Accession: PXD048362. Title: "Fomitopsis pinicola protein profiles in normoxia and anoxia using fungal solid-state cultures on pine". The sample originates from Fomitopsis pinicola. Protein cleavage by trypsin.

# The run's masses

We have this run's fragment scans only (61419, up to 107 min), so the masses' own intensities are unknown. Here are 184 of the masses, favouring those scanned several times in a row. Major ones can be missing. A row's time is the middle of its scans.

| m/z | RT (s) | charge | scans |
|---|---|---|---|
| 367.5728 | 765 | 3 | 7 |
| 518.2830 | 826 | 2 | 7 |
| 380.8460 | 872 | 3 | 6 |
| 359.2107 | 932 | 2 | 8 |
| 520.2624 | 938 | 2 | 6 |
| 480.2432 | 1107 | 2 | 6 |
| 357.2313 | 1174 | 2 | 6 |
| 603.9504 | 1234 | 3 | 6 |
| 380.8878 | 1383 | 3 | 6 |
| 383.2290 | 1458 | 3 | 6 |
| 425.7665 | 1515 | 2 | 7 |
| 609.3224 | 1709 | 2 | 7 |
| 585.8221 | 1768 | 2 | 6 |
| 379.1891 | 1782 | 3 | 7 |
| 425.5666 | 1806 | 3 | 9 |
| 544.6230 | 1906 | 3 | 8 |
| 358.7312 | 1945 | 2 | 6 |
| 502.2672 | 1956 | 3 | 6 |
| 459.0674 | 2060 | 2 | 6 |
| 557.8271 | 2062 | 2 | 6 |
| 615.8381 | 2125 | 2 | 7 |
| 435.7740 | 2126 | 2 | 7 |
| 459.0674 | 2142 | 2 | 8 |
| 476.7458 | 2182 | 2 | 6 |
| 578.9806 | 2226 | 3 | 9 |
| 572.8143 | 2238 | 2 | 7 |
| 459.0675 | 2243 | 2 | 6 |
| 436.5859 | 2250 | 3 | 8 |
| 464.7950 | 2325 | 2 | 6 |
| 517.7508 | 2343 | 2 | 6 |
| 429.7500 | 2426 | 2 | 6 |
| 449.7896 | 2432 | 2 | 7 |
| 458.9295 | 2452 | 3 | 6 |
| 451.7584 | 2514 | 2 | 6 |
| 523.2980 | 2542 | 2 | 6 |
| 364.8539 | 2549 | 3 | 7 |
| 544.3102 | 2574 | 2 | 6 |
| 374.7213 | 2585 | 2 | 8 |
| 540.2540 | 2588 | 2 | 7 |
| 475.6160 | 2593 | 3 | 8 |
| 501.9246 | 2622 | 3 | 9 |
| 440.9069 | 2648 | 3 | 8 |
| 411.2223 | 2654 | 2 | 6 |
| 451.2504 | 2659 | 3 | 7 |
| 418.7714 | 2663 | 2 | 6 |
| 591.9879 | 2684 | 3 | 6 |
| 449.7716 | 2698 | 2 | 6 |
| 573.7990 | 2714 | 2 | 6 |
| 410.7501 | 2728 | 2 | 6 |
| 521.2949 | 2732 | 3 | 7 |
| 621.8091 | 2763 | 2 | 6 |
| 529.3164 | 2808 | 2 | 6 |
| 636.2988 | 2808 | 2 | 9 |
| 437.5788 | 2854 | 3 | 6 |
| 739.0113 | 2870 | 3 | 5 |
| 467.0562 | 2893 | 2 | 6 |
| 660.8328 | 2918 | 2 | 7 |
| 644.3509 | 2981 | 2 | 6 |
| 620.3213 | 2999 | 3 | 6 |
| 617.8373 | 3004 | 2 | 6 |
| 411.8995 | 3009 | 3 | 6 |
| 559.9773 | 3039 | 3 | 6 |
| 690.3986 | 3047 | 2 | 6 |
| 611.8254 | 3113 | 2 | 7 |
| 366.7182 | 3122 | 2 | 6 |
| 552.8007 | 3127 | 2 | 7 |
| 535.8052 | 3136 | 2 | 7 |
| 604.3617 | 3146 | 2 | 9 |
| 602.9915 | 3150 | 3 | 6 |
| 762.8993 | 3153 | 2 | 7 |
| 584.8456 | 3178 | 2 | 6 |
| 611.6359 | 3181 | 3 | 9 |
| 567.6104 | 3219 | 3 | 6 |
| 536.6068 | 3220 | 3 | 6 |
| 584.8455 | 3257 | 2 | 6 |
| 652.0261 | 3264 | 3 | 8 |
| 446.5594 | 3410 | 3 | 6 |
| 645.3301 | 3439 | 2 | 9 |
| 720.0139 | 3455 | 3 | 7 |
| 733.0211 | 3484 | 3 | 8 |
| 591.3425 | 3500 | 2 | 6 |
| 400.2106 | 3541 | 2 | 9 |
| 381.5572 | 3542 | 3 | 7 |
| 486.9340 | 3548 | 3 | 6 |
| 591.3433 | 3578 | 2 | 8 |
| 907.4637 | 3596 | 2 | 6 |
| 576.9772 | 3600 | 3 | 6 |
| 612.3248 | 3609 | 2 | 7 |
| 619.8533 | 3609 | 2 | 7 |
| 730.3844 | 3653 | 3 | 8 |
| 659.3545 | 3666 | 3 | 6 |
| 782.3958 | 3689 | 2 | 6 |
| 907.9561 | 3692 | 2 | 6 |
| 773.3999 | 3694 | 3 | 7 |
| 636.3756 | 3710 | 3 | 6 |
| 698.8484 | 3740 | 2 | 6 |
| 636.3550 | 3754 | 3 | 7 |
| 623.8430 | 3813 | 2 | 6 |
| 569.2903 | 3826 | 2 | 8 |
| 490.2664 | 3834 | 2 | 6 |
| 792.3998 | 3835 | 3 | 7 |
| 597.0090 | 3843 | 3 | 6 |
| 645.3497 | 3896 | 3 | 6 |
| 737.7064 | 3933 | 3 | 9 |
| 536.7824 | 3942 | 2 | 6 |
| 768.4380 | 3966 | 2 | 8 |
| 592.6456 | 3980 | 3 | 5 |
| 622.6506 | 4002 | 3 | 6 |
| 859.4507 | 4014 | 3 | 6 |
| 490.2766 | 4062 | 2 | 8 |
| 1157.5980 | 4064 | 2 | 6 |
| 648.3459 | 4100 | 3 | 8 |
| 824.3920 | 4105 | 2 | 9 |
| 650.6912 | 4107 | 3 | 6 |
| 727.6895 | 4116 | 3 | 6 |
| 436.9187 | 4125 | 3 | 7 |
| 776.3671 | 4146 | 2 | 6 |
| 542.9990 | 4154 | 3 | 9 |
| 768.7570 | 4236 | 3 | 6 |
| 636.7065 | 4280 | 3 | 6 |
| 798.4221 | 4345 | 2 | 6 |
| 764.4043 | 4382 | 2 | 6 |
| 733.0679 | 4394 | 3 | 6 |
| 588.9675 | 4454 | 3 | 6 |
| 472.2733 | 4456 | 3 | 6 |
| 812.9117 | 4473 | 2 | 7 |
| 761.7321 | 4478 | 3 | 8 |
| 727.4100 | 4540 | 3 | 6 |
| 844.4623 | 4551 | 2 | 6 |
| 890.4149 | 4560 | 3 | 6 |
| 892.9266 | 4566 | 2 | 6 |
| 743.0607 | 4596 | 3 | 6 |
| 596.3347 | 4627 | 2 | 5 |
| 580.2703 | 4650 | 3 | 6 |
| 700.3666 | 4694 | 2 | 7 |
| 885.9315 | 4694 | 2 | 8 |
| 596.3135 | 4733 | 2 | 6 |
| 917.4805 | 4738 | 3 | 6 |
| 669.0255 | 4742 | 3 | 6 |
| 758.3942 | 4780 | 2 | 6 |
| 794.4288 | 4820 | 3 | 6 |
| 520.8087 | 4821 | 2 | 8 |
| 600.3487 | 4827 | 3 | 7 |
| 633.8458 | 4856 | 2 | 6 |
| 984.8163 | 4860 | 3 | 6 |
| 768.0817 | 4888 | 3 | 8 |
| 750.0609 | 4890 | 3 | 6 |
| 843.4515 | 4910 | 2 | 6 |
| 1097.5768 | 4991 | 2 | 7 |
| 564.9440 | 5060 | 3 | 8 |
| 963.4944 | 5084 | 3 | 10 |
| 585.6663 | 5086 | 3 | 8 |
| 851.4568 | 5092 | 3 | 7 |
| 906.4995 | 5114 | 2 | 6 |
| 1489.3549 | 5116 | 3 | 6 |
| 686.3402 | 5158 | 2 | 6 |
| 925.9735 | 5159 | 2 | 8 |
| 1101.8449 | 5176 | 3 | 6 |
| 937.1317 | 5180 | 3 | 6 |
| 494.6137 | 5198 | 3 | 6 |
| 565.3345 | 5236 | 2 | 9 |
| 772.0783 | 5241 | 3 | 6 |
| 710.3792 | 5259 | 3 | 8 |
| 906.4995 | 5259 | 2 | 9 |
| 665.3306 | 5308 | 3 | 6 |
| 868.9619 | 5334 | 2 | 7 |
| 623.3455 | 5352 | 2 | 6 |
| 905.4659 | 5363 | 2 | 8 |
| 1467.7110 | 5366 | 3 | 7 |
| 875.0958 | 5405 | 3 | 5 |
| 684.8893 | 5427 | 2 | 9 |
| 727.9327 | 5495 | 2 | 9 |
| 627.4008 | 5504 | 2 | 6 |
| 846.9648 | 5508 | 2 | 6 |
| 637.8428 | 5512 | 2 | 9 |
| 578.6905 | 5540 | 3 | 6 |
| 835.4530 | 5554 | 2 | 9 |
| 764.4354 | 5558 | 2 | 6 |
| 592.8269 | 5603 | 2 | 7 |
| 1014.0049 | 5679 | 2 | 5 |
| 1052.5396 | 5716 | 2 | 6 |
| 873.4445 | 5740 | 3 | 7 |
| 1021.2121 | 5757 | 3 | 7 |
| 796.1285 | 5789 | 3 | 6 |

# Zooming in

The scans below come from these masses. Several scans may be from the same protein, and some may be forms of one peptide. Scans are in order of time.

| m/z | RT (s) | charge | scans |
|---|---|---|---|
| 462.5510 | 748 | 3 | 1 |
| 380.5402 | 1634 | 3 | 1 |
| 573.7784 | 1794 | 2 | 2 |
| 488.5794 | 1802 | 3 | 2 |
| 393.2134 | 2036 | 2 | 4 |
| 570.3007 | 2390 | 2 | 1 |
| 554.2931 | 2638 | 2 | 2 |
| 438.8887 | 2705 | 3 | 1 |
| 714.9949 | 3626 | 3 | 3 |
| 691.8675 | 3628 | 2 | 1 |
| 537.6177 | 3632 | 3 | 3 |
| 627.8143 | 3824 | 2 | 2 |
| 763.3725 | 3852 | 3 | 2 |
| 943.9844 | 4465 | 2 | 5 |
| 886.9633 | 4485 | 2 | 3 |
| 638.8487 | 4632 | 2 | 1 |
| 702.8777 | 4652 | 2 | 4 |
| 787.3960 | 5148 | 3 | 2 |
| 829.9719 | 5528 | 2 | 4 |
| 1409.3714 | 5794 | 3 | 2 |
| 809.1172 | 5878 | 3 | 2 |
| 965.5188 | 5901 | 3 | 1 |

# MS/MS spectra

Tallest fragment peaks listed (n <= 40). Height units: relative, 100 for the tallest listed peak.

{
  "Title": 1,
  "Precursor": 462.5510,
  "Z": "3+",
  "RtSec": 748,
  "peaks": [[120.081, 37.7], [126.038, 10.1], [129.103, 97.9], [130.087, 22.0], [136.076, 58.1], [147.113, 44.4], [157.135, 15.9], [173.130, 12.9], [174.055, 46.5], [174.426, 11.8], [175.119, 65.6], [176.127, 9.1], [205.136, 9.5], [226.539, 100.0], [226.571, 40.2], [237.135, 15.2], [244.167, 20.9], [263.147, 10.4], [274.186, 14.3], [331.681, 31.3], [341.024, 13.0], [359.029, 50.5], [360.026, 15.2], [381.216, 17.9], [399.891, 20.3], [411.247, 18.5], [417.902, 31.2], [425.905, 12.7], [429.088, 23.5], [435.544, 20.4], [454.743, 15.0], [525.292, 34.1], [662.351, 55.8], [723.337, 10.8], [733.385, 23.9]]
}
Interpretation: M(ox)NESFVHNHVR - 99%
Source protein: Serine/threonine-protein phosphatase (FOMPIDRAFT_73079, S8EKY3, Fomitopsis schrenkii)
Peaks accounted for: 120.08 [immonium F] | 175.12 [y(1)] | 263.15 [y(4)++] | 274.19 [y(2)] | 331.68 [y(5)++] | 381.22 [y(6)++] | 411.25 [y(3)] | 454.74 [y(7)++] | 525.29 [y(4)] | 662.35 [y(5)]

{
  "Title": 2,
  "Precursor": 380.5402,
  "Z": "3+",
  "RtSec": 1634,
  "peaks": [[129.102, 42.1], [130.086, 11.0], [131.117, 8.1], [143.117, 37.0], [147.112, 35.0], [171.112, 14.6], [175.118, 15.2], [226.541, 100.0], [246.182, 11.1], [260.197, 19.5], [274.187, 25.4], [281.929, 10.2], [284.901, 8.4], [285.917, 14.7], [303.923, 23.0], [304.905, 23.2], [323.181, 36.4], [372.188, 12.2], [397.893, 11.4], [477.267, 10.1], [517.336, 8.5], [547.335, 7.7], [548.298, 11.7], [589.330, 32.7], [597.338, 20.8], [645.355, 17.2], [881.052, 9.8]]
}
Interpretation: unidentified

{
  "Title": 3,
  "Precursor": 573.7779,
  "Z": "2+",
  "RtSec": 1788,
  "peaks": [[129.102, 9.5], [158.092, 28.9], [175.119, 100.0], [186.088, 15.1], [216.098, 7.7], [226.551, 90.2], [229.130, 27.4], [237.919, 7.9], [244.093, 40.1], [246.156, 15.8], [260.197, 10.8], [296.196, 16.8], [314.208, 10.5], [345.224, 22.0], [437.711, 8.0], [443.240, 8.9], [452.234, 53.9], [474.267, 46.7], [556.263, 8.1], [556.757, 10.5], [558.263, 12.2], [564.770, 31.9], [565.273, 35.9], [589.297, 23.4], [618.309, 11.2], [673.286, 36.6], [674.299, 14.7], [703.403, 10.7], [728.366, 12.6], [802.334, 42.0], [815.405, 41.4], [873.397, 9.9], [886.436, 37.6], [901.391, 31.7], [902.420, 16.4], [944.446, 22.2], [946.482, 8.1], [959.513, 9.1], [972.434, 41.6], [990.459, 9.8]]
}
Interpretation: GGEASRDEVAR - 99%
Source protein: Alcohol dehydrogenase iron-type/glycerol dehydrogenase GldA domain-containing protein (FOMPIDRAFT_1024639, S8FJF4, Fomitopsis schrenkii)
Peaks accounted for: 158.09 [y(1)-NH3] | 175.12 [y(1)] | 216.10 [a(3)] | 229.13 [y(2)-NH3] | 244.09 [b(3)] | 246.16 [y(2)] | 345.22 [y(3)] | 452.23 [y(8)++] | 474.27 [y(4)] | 558.26 [b(6)] | 564.77 [p-H2O++] | 565.27 [p-H2O++ 13C] | 589.30 [y(5)] | 673.29 [b(7)] | 728.37 [y(6)-NH3] | 802.33 [b(8)] | 815.41 [y(7)-NH3] | 886.44 [y(8)-NH3] | 901.39 [b(9)] | 944.45 [a(10)] | 972.43 [b(10)]

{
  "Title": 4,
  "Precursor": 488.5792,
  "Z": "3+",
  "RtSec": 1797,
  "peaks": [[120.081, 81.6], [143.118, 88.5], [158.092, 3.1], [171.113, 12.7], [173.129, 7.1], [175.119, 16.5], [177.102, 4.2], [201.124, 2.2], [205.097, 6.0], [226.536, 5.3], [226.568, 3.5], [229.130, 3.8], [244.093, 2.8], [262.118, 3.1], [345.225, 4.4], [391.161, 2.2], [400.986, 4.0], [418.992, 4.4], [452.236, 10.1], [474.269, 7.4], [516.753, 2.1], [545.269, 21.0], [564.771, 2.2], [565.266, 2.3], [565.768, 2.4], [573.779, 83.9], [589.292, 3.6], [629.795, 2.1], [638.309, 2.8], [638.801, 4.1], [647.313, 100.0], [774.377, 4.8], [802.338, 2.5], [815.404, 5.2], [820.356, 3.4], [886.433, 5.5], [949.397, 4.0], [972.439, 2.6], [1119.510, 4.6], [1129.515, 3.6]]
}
Relative to scan 3, the neutral mass is about 317.17 Da heavier. Recurring here: scan 3's y(1), y(3), y(4), y(5) and y(8)++. Moved by the same mass: scan 3's b(8) to 1119.51 (b(11) here).
Interpretation: GIFGGEASRDEVAR - 99%
Source protein: Alcohol dehydrogenase iron-type/glycerol dehydrogenase GldA domain-containing protein (FOMPIDRAFT_1024639, S8FJF4, Fomitopsis schrenkii)
Peaks accounted for: 120.08 [immonium F] | 143.12 [a(2)] | 158.09 [y(1)-NH3] | 171.11 [b(2)] | 175.12 [y(1)] | 177.10 [int(FG-CO)] | 205.10 [int(FG)] | 229.13 [y(2)-NH3] | 244.09 [int(GGE)] | 262.12 [int(FGG)] | 345.23 [y(3)] | 391.16 [int(FGGE)] | 452.24 [y(8)++] | 474.27 [y(4)] | 516.75 [y(9)++] | 545.27 [y(10)++] | 564.77 [y(11)-H2O++] | 565.27 [y(11)-NH3++] | 565.77 [y(11)-NH3++ 13C] | 573.78 [y(11)++] | 589.29 [y(5)] | 638.31 [y(12)-H2O++] | 638.80 [y(12)-NH3++] | 647.31 [y(12)++] | 815.40 [y(7)-NH3] | 886.43 [y(8)-NH3] | 1119.51 [b(11)] | 1129.52 [y(11)-NH3]

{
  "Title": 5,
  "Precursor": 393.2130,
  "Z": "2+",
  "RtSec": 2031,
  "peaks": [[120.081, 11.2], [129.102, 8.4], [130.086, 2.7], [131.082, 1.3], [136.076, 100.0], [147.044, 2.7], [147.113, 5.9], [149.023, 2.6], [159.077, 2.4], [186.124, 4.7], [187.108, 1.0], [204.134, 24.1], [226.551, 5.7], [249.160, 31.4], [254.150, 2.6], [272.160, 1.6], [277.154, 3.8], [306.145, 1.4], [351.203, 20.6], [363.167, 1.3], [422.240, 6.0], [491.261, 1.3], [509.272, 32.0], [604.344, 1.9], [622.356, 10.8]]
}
Interpretation: YLSAFGK - 99%
Source protein: Alcohol dehydrogenase iron-type/glycerol dehydrogenase GldA domain-containing protein (FOMPIDRAFT_1024639, S8FJF4, Fomitopsis schrenkii)
Peaks accounted for: 120.08 [immonium F] | 129.10 [y(1)-H2O] | 130.09 [y(1)-NH3] | 131.08 [int(SA-CO)] | 136.08 [immonium Y] | 147.11 [y(1)] | 159.08 [int(SA)] | 186.12 [y(2)-H2O] | 187.11 [y(2)-NH3] | 204.13 [y(2)] | 249.16 [a(2)] | 254.15 [int(LSA-H2O)] | 272.16 [int(LSA)] | 277.15 [b(2)] | 306.15 [int(SAF)] | 351.20 [y(3)] | 363.17 [int(SAFG)] | 422.24 [y(4)] | 491.26 [y(5)-H2O] | 509.27 [y(5)] | 604.34 [y(6)-H2O] | 622.36 [y(6)]

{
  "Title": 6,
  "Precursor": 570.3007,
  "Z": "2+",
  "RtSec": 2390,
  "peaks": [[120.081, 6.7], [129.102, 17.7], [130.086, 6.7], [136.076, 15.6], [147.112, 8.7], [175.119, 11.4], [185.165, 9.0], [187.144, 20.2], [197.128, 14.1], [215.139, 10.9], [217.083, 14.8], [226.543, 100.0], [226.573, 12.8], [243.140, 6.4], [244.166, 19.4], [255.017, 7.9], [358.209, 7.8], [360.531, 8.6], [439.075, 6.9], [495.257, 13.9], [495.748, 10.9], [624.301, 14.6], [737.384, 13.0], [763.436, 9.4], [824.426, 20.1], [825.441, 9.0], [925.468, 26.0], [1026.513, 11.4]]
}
Interpretation: LTTSLEGSGFK - 99%
Source protein: Alcohol dehydrogenase iron-type/glycerol dehydrogenase GldA domain-containing protein (FOMPIDRAFT_1024639, S8FJF4, Fomitopsis schrenkii)
Peaks accounted for: 120.08 [immonium F] | 129.10 [y(1)-H2O] | 130.09 [y(1)-NH3] | 147.11 [y(1)] | 187.14 [a(2)] | 197.13 [b(2)-H2O] | 215.14 [b(2)] | 495.26 [y(5)] | 624.30 [y(6)] | 737.38 [y(7)] | 824.43 [y(8)] | 925.47 [y(9)] | 1026.51 [y(10)]

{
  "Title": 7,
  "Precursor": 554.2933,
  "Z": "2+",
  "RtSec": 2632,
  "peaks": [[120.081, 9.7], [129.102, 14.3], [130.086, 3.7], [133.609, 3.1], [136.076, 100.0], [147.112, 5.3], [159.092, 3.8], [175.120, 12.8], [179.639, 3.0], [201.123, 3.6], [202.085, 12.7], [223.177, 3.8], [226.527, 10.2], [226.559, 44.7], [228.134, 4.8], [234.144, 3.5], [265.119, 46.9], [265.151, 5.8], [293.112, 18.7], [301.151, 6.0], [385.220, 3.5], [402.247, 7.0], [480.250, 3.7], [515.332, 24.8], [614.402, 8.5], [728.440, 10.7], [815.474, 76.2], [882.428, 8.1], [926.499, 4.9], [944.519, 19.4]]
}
Interpretation: YESNVLNIR - 99%
Source protein: Serine/threonine-protein phosphatase (FOMPIDRAFT_73079, S8EKY3, Fomitopsis schrenkii)
Peaks accounted for: 136.08 [immonium Y] | 175.12 [y(1)] | 202.09 [int(SN)] | 228.13 [int(LN)] | 265.12 [a(2)] | 293.11 [b(2)] | 301.15 [int(SNV)] | 385.22 [y(3)-NH3] | 402.25 [y(3)] | 515.33 [y(4)] | 614.40 [y(5)] | 728.44 [y(6)] | 815.47 [y(7)] | 926.50 [y(8)-H2O] | 944.52 [y(8)]

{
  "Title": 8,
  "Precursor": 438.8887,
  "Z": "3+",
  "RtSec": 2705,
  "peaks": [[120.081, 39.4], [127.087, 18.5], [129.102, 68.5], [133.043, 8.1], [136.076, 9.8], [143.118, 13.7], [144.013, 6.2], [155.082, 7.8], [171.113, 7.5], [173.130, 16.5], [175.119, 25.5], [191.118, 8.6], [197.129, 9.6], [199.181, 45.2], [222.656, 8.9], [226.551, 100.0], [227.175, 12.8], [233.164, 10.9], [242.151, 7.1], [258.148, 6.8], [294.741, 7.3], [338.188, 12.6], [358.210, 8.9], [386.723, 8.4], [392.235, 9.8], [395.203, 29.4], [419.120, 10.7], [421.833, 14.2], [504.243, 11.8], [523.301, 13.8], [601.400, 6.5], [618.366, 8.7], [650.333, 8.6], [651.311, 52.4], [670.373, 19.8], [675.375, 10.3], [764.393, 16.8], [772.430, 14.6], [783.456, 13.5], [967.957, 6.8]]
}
Interpretation: C(cam)EEILFKYGR - 99%
Source protein: Alcohol dehydrogenase iron-type/glycerol dehydrogenase GldA domain-containing protein (FOMPIDRAFT_1024639, S8FJF4, Fomitopsis schrenkii)
Peaks accounted for: 120.08 [immonium F] | 133.04 [a(1)] | 136.08 [immonium Y] | 175.12 [y(1)] | 392.24 [y(6)++] | 395.20 [y(3)] | 419.12 [b(3)] | 523.30 [y(4)] | 670.37 [y(5)] | 783.46 [y(6)]

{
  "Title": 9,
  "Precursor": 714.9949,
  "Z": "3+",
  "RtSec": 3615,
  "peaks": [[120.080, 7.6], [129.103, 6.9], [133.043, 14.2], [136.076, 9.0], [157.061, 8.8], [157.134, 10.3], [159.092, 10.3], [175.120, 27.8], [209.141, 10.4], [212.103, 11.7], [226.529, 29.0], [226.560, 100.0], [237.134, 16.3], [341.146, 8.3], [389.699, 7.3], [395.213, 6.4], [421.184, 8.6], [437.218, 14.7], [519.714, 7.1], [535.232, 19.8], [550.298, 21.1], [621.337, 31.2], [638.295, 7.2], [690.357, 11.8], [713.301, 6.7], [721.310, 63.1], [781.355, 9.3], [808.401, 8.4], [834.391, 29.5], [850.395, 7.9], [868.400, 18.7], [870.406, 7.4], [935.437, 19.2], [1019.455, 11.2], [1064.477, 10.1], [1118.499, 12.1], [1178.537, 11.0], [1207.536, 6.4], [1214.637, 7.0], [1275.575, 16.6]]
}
Interpretation: HVAELAC(cam)SPNETIWNMDR - 99%
Source protein: Alcohol dehydrogenase iron-type/glycerol dehydrogenase GldA domain-containing protein (FOMPIDRAFT_1024639, S8FJF4, Fomitopsis schrenkii)
Peaks accounted for: 133.04 [immonium C(cam)] | 159.09 [immonium W] | 175.12 [y(1)] | 209.14 [a(2)] | 212.10 [int(PN)] | 237.13 [b(2)] | 341.15 [int(PNE)] | 421.18 [y(3)] | 437.22 [b(4)] | 535.23 [y(4)] | 550.30 [b(5)] | 621.34 [b(6)] | 638.30 [y(10)++] | 721.31 [y(5)] | 781.36 [b(7)] | 834.39 [y(6)] | 850.40 [b(8)-H2O] | 868.40 [b(8)] | 935.44 [y(7)] | 1064.48 [y(8)] | 1178.54 [y(9)] | 1275.58 [y(10)]

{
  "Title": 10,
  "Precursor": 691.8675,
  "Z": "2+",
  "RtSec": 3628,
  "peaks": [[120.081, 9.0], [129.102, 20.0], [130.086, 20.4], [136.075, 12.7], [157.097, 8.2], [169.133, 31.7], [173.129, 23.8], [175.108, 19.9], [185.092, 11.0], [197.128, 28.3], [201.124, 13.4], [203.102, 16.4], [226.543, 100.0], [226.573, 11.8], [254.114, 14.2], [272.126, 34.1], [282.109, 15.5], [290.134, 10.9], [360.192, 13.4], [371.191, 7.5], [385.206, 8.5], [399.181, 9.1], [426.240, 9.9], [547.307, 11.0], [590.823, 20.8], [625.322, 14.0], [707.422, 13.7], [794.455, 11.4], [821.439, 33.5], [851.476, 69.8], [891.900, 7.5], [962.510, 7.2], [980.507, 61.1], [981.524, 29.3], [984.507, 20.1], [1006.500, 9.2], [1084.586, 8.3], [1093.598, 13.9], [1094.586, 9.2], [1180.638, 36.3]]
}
Interpretation: TTSLEGSGFKVTR - 99%
Source protein: Alcohol dehydrogenase iron-type/glycerol dehydrogenase GldA domain-containing protein (FOMPIDRAFT_1024639, S8FJF4, Fomitopsis schrenkii)
Peaks accounted for: 120.08 [immonium F] | 173.13 [int(SL-CO)] | 175.11 [a(2)] | 185.09 [b(2)-H2O] | 201.12 [int(SL)] | 203.10 [b(2)] | 272.13 [b(3)-H2O] | 290.13 [b(3)] | 385.21 [b(4)-H2O] | 426.24 [y(8)++] | 547.31 [y(10)++] | 590.82 [y(11)++] | 707.42 [y(6)] | 794.46 [y(7)] | 851.48 [y(8)] | 962.51 [y(9)-H2O] | 980.51 [y(9)] | 1093.60 [y(10)] | 1180.64 [y(11)]

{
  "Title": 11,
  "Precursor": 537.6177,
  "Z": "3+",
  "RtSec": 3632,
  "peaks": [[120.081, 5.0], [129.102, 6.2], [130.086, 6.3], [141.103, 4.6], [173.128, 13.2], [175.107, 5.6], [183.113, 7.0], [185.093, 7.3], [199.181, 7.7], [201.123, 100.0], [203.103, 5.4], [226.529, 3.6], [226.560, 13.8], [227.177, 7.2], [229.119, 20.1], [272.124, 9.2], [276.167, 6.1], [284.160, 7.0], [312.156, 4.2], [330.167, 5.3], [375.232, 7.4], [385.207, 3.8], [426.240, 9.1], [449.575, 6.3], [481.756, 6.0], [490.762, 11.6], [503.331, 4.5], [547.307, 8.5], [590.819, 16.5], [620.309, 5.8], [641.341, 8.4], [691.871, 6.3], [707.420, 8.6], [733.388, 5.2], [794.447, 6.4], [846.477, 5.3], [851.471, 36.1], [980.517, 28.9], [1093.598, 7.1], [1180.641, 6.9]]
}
Relative to scan 10, this peptide measures about 228.11 Da heavier. The peaks in common include that scan's y(7), y(8), y(8)++, y(9), y(10), y(10)++, y(11) and y(11)++.
Interpretation: DLTTSLEGSGFKVTR - 99%
Source protein: Alcohol dehydrogenase iron-type/glycerol dehydrogenase GldA domain-containing protein (FOMPIDRAFT_1024639, S8FJF4, Fomitopsis schrenkii)
Peaks accounted for: 120.08 [immonium F] | 175.11 [int(TT-CO)] | 185.09 [int(TT-H2O)] | 201.12 [a(2)] | 203.10 [int(TT)] | 229.12 [b(2)] | 276.17 [y(2)] | 312.16 [b(3)-H2O] | 330.17 [b(3)] | 375.23 [y(3)] | 426.24 [y(8)++] | 481.76 [y(9)-H2O++] | 490.76 [y(9)++] | 503.33 [y(4)] | 547.31 [y(10)++] | 590.82 [y(11)++] | 641.34 [y(12)++] | 691.87 [y(13)++] | 707.42 [y(6)] | 794.45 [y(7)] | 851.47 [y(8)] | 980.52 [y(9)] | 1093.60 [y(10)] | 1180.64 [y(11)]

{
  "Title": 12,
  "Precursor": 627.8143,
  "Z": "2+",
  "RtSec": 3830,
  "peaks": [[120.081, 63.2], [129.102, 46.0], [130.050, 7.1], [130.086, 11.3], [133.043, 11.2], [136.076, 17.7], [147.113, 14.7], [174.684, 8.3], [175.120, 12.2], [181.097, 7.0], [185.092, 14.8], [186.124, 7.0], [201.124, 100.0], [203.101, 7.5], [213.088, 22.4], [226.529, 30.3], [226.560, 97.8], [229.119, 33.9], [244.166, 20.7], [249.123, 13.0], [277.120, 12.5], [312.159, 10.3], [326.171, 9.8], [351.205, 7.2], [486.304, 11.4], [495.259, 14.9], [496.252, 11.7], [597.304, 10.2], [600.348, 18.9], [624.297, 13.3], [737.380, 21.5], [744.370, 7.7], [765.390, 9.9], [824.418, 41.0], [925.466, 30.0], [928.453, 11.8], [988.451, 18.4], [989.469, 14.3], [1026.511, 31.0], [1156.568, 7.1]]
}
Relative to scan 6, the neutral mass is about 115.03 Da heavier. Shared peaks include scan 6's y(1), y(5), y(6), y(7), y(8), y(9) and y(10).
Interpretation: DLTTSLEGSGFK - 99%
Source protein: Alcohol dehydrogenase iron-type/glycerol dehydrogenase GldA domain-containing protein (FOMPIDRAFT_1024639, S8FJF4, Fomitopsis schrenkii)
Peaks accounted for: 120.08 [immonium F] | 129.10 [y(1)-H2O] | 130.09 [y(1)-NH3] | 147.11 [y(1)] | 185.09 [int(TT-H2O)] | 201.12 [a(2)] | 203.10 [int(TT)] | 229.12 [b(2)] | 312.16 [b(3)-H2O] | 351.21 [y(3)] | 495.26 [y(5)] | 624.30 [y(6)] | 737.38 [y(7)] | 824.42 [y(8)] | 925.47 [y(9)] | 1026.51 [y(10)]

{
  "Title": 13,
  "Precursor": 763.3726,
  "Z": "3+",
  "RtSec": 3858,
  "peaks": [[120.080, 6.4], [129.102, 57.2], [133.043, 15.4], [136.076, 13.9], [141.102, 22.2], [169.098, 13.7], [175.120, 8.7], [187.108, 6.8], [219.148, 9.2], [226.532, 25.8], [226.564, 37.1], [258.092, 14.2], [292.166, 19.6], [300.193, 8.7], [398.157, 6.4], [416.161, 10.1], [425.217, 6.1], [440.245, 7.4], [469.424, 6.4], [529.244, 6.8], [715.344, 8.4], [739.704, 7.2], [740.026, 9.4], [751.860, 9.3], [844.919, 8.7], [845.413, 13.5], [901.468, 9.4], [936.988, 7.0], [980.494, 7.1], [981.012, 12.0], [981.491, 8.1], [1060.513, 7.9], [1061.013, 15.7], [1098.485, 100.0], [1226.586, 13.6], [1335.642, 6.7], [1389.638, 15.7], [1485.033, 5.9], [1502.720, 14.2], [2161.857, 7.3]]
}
Interpretation: APC(cam)SALSVIYKPNGEFESYR - 99%
Source protein: Alcohol dehydrogenase iron-type/glycerol dehydrogenase GldA domain-containing protein (FOMPIDRAFT_1024639, S8FJF4, Fomitopsis schrenkii)
Peaks accounted for: 120.08 [immonium F] | 133.04 [immonium C(cam)] | 136.08 [immonium Y] | 141.10 [a(2)] | 169.10 [b(2)] | 175.12 [y(1)] | 187.11 [int(SV)] | 258.09 [int(PC(cam))] | 292.17 [int(YK)] | 300.19 [int(LSV)] | 398.16 [b(4)-H2O] | 416.16 [b(4)] | 425.22 [y(3)] | 529.24 [int(PC(cam)SAL)] | 751.86 [y(12)++] | 844.92 [y(14)++] | 845.41 [y(14)++ 13C] | 901.47 [y(15)++] | 936.99 [y(16)++] | 980.49 [y(17)++] | 1060.51 [y(18)++] | 1061.01 [y(18)++ 13C] | 1098.49 [y(9)] | 1226.59 [y(10)] | 1389.64 [y(11)] | 1502.72 [y(12)]

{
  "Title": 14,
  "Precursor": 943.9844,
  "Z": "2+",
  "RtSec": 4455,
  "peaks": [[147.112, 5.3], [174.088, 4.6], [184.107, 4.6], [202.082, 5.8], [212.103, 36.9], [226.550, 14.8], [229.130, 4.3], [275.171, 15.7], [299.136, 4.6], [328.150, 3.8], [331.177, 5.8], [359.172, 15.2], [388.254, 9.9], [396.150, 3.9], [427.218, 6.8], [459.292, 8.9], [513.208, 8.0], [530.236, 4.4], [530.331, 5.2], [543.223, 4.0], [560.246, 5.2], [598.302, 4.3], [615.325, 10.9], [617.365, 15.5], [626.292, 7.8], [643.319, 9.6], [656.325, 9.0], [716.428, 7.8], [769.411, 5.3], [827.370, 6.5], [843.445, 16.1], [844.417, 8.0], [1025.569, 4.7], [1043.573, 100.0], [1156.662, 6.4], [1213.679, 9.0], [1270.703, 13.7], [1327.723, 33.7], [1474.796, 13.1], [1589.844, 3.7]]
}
Interpretation: NSPNFGGGLPTEVSAAIGAK - 99%
Source protein: Alcohol dehydrogenase iron-type/glycerol dehydrogenase GldA domain-containing protein (FOMPIDRAFT_1024639, S8FJF4, Fomitopsis schrenkii)
Peaks accounted for: 147.11 [y(1)] | 174.09 [a(2)] | 184.11 [int(PN-CO)] | 202.08 [b(2)] | 212.10 [int(PN)] | 275.17 [y(3)] | 299.14 [b(3)] | 328.15 [int(PTE)] | 359.17 [int(PNF)] | 388.25 [y(4)] | 396.15 [b(4)-NH3] | 427.22 [int(PTEV)] | 459.29 [y(5)] | 530.24 [int(PNFGGG)] | 530.33 [y(6)] | 543.22 [b(5)-NH3] | 560.25 [b(5)] | 617.37 [y(7)] | 716.43 [y(8)] | 827.37 [b(9)-NH3] | 843.45 [y(18)++] | 1025.57 [y(11)-H2O] | 1043.57 [y(11)] | 1156.66 [y(12)] | 1213.68 [y(13)] | 1270.70 [y(14)] | 1327.72 [y(15)] | 1474.80 [y(16)]

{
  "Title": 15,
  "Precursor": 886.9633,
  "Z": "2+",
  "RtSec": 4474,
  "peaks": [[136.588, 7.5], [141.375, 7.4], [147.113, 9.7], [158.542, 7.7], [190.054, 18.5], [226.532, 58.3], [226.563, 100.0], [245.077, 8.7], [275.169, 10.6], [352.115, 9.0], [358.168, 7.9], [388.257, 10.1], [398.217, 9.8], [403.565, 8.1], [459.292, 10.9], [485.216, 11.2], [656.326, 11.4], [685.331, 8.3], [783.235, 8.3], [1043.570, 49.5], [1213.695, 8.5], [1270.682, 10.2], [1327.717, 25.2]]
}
Relative to scan 14, this peptide measures about 114.04 Da lighter. The peaks in common include that scan's y(1), y(3), y(4), y(5), y(11), y(13), y(14) and y(15).
Interpretation: SPNFGGGLPTEVSAAIGAK - 90%
Source protein: Alcohol dehydrogenase iron-type/glycerol dehydrogenase GldA domain-containing protein (FOMPIDRAFT_1024639, S8FJF4, Fomitopsis schrenkii)
Peaks accounted for: 147.11 [y(1)] | 275.17 [y(3)] | 388.26 [y(4)] | 459.29 [y(5)] | 485.22 [b(5)-H2O] | 1043.57 [y(11)] | 1213.70 [y(13)] | 1270.68 [y(14)] | 1327.72 [y(15)]

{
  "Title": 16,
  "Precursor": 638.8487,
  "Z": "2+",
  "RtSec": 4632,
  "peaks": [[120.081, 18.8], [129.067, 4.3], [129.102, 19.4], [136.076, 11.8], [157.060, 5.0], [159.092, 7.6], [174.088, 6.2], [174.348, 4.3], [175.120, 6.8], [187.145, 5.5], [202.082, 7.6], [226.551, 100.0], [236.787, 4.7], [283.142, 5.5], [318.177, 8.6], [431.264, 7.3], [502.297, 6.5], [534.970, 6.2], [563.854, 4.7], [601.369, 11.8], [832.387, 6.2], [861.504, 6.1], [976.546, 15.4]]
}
Interpretation: NSVDFIVALGGGK - 99%
Source protein: Alcohol dehydrogenase iron-type/glycerol dehydrogenase GldA domain-containing protein (FOMPIDRAFT_1024639, S8FJF4, Fomitopsis schrenkii)
Peaks accounted for: 120.08 [immonium F] | 129.10 [y(1)-H2O] | 174.09 [a(2)] | 202.08 [b(2)] | 283.14 [b(3)-H2O] | 318.18 [y(4)] | 431.26 [y(5)] | 502.30 [y(6)] | 601.37 [y(7)] | 861.50 [y(9)] | 976.55 [y(10)]

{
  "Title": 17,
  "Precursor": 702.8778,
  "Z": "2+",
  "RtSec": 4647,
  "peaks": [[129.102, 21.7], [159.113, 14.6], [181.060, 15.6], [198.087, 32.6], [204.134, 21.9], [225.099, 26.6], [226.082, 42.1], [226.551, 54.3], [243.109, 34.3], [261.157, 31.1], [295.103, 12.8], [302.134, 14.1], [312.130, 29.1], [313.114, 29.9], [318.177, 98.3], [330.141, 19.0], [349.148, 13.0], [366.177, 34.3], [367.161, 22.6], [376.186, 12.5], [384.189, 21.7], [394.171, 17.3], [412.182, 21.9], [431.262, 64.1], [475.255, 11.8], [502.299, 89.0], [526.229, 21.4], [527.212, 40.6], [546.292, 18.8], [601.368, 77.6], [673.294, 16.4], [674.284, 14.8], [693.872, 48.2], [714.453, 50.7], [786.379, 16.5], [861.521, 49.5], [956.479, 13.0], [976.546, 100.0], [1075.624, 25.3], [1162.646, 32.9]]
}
Compared with scan 16, the neutral mass is about 128.06 Da heavier. The peaks in common include scan 16's y(4), y(5), y(6), y(7), y(9) and y(10). Shifted by that mass: that scan's b(2) to 330.14 (b(3) here).
Interpretation: QNSVDFIVALGGGK - 99%
Source protein: Alcohol dehydrogenase iron-type/glycerol dehydrogenase GldA domain-containing protein (FOMPIDRAFT_1024639, S8FJF4, Fomitopsis schrenkii)
Peaks accounted for: 129.10 [y(1)-H2O] | 204.13 [y(2)] | 225.10 [b(2)-H2O] | 226.08 [b(2)-NH3] | 243.11 [b(2)] | 261.16 [y(3)] | 302.13 [int(SVD)] | 312.13 [b(3)-H2O] | 313.11 [b(3)-NH3] | 318.18 [y(4)] | 330.14 [b(3)] | 376.19 [int(DFI)] | 412.18 [b(4)-NH3] | 431.26 [y(5)] | 475.26 [int(VDFI)] | 502.30 [y(6)] | 526.23 [b(5)-H2O] | 527.21 [b(5)-NH3] | 601.37 [y(7)] | 673.29 [b(6)-H2O] | 674.28 [b(6)-NH3] | 693.87 [p-H2O++] | 714.45 [y(8)] | 786.38 [b(7)-H2O] | 861.52 [y(9)] | 956.48 [b(9)-H2O] | 976.55 [y(10)] | 1075.62 [y(11)] | 1162.65 [y(12)]

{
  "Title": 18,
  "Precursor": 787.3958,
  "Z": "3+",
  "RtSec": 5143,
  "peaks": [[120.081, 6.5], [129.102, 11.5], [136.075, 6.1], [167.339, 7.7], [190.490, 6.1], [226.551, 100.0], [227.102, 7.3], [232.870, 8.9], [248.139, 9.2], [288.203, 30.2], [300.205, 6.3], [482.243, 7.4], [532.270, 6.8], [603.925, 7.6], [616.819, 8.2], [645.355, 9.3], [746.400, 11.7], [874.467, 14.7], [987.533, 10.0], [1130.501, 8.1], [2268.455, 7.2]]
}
Interpretation: QFFC(cam)IHGGLSPELQTLEDIR - 90%
Source protein: Serine/threonine-protein phosphatase (FOMPIDRAFT_73079, S8EKY3, Fomitopsis schrenkii)
Peaks accounted for: 120.08 [immonium F] | 248.14 [a(2)] | 288.20 [y(2)] | 532.27 [y(4)] | 645.36 [y(5)] | 746.40 [y(6)] | 874.47 [y(7)] | 987.53 [y(8)] | 1130.50 [b(10)-NH3]

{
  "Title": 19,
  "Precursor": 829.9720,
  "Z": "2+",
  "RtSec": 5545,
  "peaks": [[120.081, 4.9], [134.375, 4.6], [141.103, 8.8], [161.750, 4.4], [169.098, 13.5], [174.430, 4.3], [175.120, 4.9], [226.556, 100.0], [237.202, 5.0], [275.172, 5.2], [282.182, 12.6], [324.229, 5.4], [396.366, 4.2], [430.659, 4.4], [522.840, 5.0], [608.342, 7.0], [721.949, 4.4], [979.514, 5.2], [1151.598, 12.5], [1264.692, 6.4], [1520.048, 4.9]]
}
Interpretation: APLLLSDELVYGIAGK - 90%
Source protein: Alcohol dehydrogenase iron-type/glycerol dehydrogenase GldA domain-containing protein (FOMPIDRAFT_1024639, S8FJF4, Fomitopsis schrenkii)
Peaks accounted for: 141.10 [a(2)] | 169.10 [b(2)] | 275.17 [y(3)] | 282.18 [b(3)] | 324.23 [int(PLL)] | 608.34 [y(6)] | 1151.60 [y(11)] | 1264.69 [y(12)]

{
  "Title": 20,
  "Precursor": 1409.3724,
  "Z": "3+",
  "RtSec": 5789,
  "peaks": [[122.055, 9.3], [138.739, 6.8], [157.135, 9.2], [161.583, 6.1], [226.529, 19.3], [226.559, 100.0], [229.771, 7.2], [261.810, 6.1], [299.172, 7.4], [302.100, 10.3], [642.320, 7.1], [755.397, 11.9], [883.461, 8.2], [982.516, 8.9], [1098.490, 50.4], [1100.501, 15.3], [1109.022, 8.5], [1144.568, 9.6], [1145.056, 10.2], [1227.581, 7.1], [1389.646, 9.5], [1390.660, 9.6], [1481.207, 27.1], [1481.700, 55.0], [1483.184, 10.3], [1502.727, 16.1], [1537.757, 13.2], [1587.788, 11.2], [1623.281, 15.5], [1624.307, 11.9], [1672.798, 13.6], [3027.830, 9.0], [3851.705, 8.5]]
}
Relative to scan 13, the neutral mass is about 1938.00 Da heavier. Shared peaks include that scan's y(9), y(11) and y(12).
Interpretation: AIADDVGLQVAVLPTTASTDAPC(cam)SALSVIYKPNGEFESYR - 90%
Source protein: Alcohol dehydrogenase iron-type/glycerol dehydrogenase GldA domain-containing protein (FOMPIDRAFT_1024639, S8FJF4, Fomitopsis schrenkii)
Peaks accounted for: 157.14 [a(2)] | 299.17 [int(GLQ)] | 302.10 [int(ADD)] | 642.32 [b(7)] | 755.40 [b(8)] | 883.46 [b(9)] | 982.52 [b(10)] | 1098.49 [y(9)] | 1100.50 [y(19)-NH3++] | 1109.02 [y(19)++] | 1144.57 [y(20)++] | 1389.65 [y(11)] | 1390.66 [y(11) 13C] | 1481.21 [y(27)++] | 1481.70 [y(27)++ 13C] | 1502.73 [y(12)] | 1537.76 [y(28)++]

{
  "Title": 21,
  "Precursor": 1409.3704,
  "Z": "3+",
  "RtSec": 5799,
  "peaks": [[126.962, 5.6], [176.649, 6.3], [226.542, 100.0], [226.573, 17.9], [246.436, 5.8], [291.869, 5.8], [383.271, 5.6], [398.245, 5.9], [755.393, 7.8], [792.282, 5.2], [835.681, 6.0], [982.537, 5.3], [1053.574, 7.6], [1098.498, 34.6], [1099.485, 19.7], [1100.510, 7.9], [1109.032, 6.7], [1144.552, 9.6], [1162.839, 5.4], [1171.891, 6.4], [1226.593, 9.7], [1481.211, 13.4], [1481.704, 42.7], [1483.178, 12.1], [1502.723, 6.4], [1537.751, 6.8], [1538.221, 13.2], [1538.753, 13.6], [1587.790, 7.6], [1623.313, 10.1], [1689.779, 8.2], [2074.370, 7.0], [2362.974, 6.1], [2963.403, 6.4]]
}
The same precursor as scan 20 and at about the same time. Recurring here: scan 20's b(8), b(10), y(9), y(12), y(19)++, y(20)++, y(27)++ and y(28)++.
Interpretation: AIADDVGLQVAVLPTTASTDAPC(cam)SALSVIYKPNGEFESYR - 90%
Source protein: Alcohol dehydrogenase iron-type/glycerol dehydrogenase GldA domain-containing protein (FOMPIDRAFT_1024639, S8FJF4, Fomitopsis schrenkii)
Peaks accounted for: 398.25 [int(VGLQ)] | 755.39 [b(8)] | 982.54 [b(10)] | 1053.57 [b(11)] | 1098.50 [y(9)] | 1100.51 [y(19)-NH3++] | 1109.03 [y(19)++] | 1144.55 [y(20)++] | 1226.59 [y(10)] | 1481.21 [y(27)++] | 1481.70 [y(27)++ 13C] | 1502.72 [y(12)] | 1537.75 [y(28)++]

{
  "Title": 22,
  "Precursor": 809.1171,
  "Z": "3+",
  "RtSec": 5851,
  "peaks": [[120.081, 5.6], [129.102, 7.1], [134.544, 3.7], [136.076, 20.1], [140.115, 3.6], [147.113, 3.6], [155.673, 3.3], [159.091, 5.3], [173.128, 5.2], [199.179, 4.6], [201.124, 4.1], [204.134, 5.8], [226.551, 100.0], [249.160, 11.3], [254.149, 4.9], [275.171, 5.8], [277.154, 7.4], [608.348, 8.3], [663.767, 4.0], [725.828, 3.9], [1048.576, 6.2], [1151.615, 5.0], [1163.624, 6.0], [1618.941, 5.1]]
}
Relative to scan 19, the neutral mass is about 766.40 Da heavier. The peaks in common include scan 19's y(3) and y(6). Shifted by that mass: that scan's b(3) to 1048.58 (b(10) here).
Interpretation: YLSAFGKAPLLLSDELVYGIAGK - 90%
Source protein: Alcohol dehydrogenase iron-type/glycerol dehydrogenase GldA domain-containing protein (FOMPIDRAFT_1024639, S8FJF4, Fomitopsis schrenkii)
Peaks accounted for: 120.08 [immonium F] | 129.10 [y(1)-H2O] | 136.08 [immonium Y] | 147.11 [y(1)] | 204.13 [y(2)] | 249.16 [a(2)] | 275.17 [y(3)] | 277.15 [b(2)] | 608.35 [y(6)] | 1048.58 [b(10)]

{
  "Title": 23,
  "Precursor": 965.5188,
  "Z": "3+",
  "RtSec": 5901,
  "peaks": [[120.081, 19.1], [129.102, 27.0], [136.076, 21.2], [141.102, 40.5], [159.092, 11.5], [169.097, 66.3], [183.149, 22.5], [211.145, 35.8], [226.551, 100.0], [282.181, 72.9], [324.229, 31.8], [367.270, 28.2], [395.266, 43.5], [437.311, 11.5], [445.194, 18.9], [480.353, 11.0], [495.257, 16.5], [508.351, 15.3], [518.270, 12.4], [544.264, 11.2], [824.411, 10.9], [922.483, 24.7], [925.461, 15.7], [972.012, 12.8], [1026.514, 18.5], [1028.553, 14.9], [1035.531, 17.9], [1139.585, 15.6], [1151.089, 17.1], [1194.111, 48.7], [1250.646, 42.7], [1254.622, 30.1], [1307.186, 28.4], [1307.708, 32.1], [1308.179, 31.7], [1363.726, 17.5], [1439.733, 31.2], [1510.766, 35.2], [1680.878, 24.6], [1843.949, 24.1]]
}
Compared with scan 19, this peptide measures about 1235.61 Da heavier. The peaks in common include that scan's b(2) and b(3). Shifted by that mass: that scan's y(3) to 1510.77 (y(15) here), y(6) to 1843.95 (y(18) here).
Interpretation: APLLLSDELVYGIAGKDLTTSLEGSGFK - 99%
Source protein: Alcohol dehydrogenase iron-type/glycerol dehydrogenase GldA domain-containing protein (FOMPIDRAFT_1024639, S8FJF4, Fomitopsis schrenkii)
Peaks accounted for: 120.08 [immonium F] | 129.10 [y(1)-H2O] | 136.08 [immonium Y] | 141.10 [a(2)] | 169.10 [b(2)] | 183.15 [int(PL-CO)] | 211.15 [int(PL)] | 282.18 [b(3)] | 324.23 [int(PLL)] | 367.27 [a(4)] | 395.27 [b(4)] | 437.31 [int(PLLL)] | 445.19 [int(LSDE)] | 480.35 [a(5)] | 495.26 [y(5)] | 508.35 [b(5)] | 824.41 [y(8)] | 922.48 [y(18)++] | 925.46 [y(9)] | 972.01 [y(19)++] | 1026.51 [y(10)] | 1028.55 [y(20)++] | 1139.59 [y(11)] | 1194.11 [y(23)++] | 1250.65 [y(24)++] | 1254.62 [y(12)] | 1307.19 [y(25)++] | 1363.73 [y(26)++] | 1439.73 [y(14)] | 1510.77 [y(15)] | 1680.88 [y(17)] | 1843.95 [y(18)]

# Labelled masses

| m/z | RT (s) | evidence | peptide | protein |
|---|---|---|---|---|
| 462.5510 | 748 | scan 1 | M(ox)NESFVHNHVR | Serine/threonine-protein phosphatase (S8EKY3) |
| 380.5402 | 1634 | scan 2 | unlabelled | - |
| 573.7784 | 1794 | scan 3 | GGEASRDEVAR | Alcohol dehydrogenase iron-type/glycerol dehydrogenase GldA domain-containing protein (S8FJF4) |
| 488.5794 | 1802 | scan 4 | GIFGGEASRDEVAR | Alcohol dehydrogenase iron-type/glycerol dehydrogenase GldA domain-containing protein (S8FJF4) |
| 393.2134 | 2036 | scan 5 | YLSAFGK | Alcohol dehydrogenase iron-type/glycerol dehydrogenase GldA domain-containing protein (S8FJF4) |
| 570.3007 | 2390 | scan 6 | LTTSLEGSGFK | Alcohol dehydrogenase iron-type/glycerol dehydrogenase GldA domain-containing protein (S8FJF4) |
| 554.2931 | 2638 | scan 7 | YESNVLNIR | Serine/threonine-protein phosphatase (S8EKY3) |
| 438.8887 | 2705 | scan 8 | C(cam)EEILFKYGR | Alcohol dehydrogenase iron-type/glycerol dehydrogenase GldA domain-containing protein (S8FJF4) |
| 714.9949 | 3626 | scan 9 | HVAELAC(cam)SPNETIWNMDR | Alcohol dehydrogenase iron-type/glycerol dehydrogenase GldA domain-containing protein (S8FJF4) |
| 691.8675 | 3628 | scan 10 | TTSLEGSGFKVTR | Alcohol dehydrogenase iron-type/glycerol dehydrogenase GldA domain-containing protein (S8FJF4) |
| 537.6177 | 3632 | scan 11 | DLTTSLEGSGFKVTR | Alcohol dehydrogenase iron-type/glycerol dehydrogenase GldA domain-containing protein (S8FJF4) |
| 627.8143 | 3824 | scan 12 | DLTTSLEGSGFK | Alcohol dehydrogenase iron-type/glycerol dehydrogenase GldA domain-containing protein (S8FJF4) |
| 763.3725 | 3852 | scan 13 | APC(cam)SALSVIYKPNGEFESYR | Alcohol dehydrogenase iron-type/glycerol dehydrogenase GldA domain-containing protein (S8FJF4) |
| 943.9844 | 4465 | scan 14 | NSPNFGGGLPTEVSAAIGAK | Alcohol dehydrogenase iron-type/glycerol dehydrogenase GldA domain-containing protein (S8FJF4) |
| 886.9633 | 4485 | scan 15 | SPNFGGGLPTEVSAAIGAK | Alcohol dehydrogenase iron-type/glycerol dehydrogenase GldA domain-containing protein (S8FJF4) |
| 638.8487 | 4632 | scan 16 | NSVDFIVALGGGK | Alcohol dehydrogenase iron-type/glycerol dehydrogenase GldA domain-containing protein (S8FJF4) |
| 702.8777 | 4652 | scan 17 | QNSVDFIVALGGGK | Alcohol dehydrogenase iron-type/glycerol dehydrogenase GldA domain-containing protein (S8FJF4) |
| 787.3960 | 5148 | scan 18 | QFFC(cam)IHGGLSPELQTLEDIR | Serine/threonine-protein phosphatase (S8EKY3) |
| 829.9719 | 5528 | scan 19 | APLLLSDELVYGIAGK | Alcohol dehydrogenase iron-type/glycerol dehydrogenase GldA domain-containing protein (S8FJF4) |
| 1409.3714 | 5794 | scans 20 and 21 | AIADDVGLQVAVLPTTASTDAPC(cam)SALSVIYKPNGEFESYR | Alcohol dehydrogenase iron-type/glycerol dehydrogenase GldA domain-containing protein (S8FJF4) |
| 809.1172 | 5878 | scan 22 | YLSAFGKAPLLLSDELVYGIAGK | Alcohol dehydrogenase iron-type/glycerol dehydrogenase GldA domain-containing protein (S8FJF4) |
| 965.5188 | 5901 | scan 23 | APLLLSDELVYGIAGKDLTTSLEGSGFK | Alcohol dehydrogenase iron-type/glycerol dehydrogenase GldA domain-containing protein (S8FJF4) |

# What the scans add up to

- Scans 1, 7 and 18: 3 peptides of Serine/threonine-protein phosphatase (FOMPIDRAFT_73079, S8EKY3, Fomitopsis schrenkii). These scans cover residues 222-241, 272-282 and 352-360 of its 647 residues.
- Scans 3, 4, 5, 6, 8, 9, 10, 11, 12, 13, 14, 15, 16, 17, 19, 20, 21, 22 and 23: 18 peptides of Alcohol dehydrogenase iron-type/glycerol dehydrogenase GldA domain-containing protein (FOMPIDRAFT_1024639, S8FJF4, Fomitopsis schrenkii). These scans cover residues 31-82, 89-102, 109-148, 191-220 and 331-348 of its 377 residues.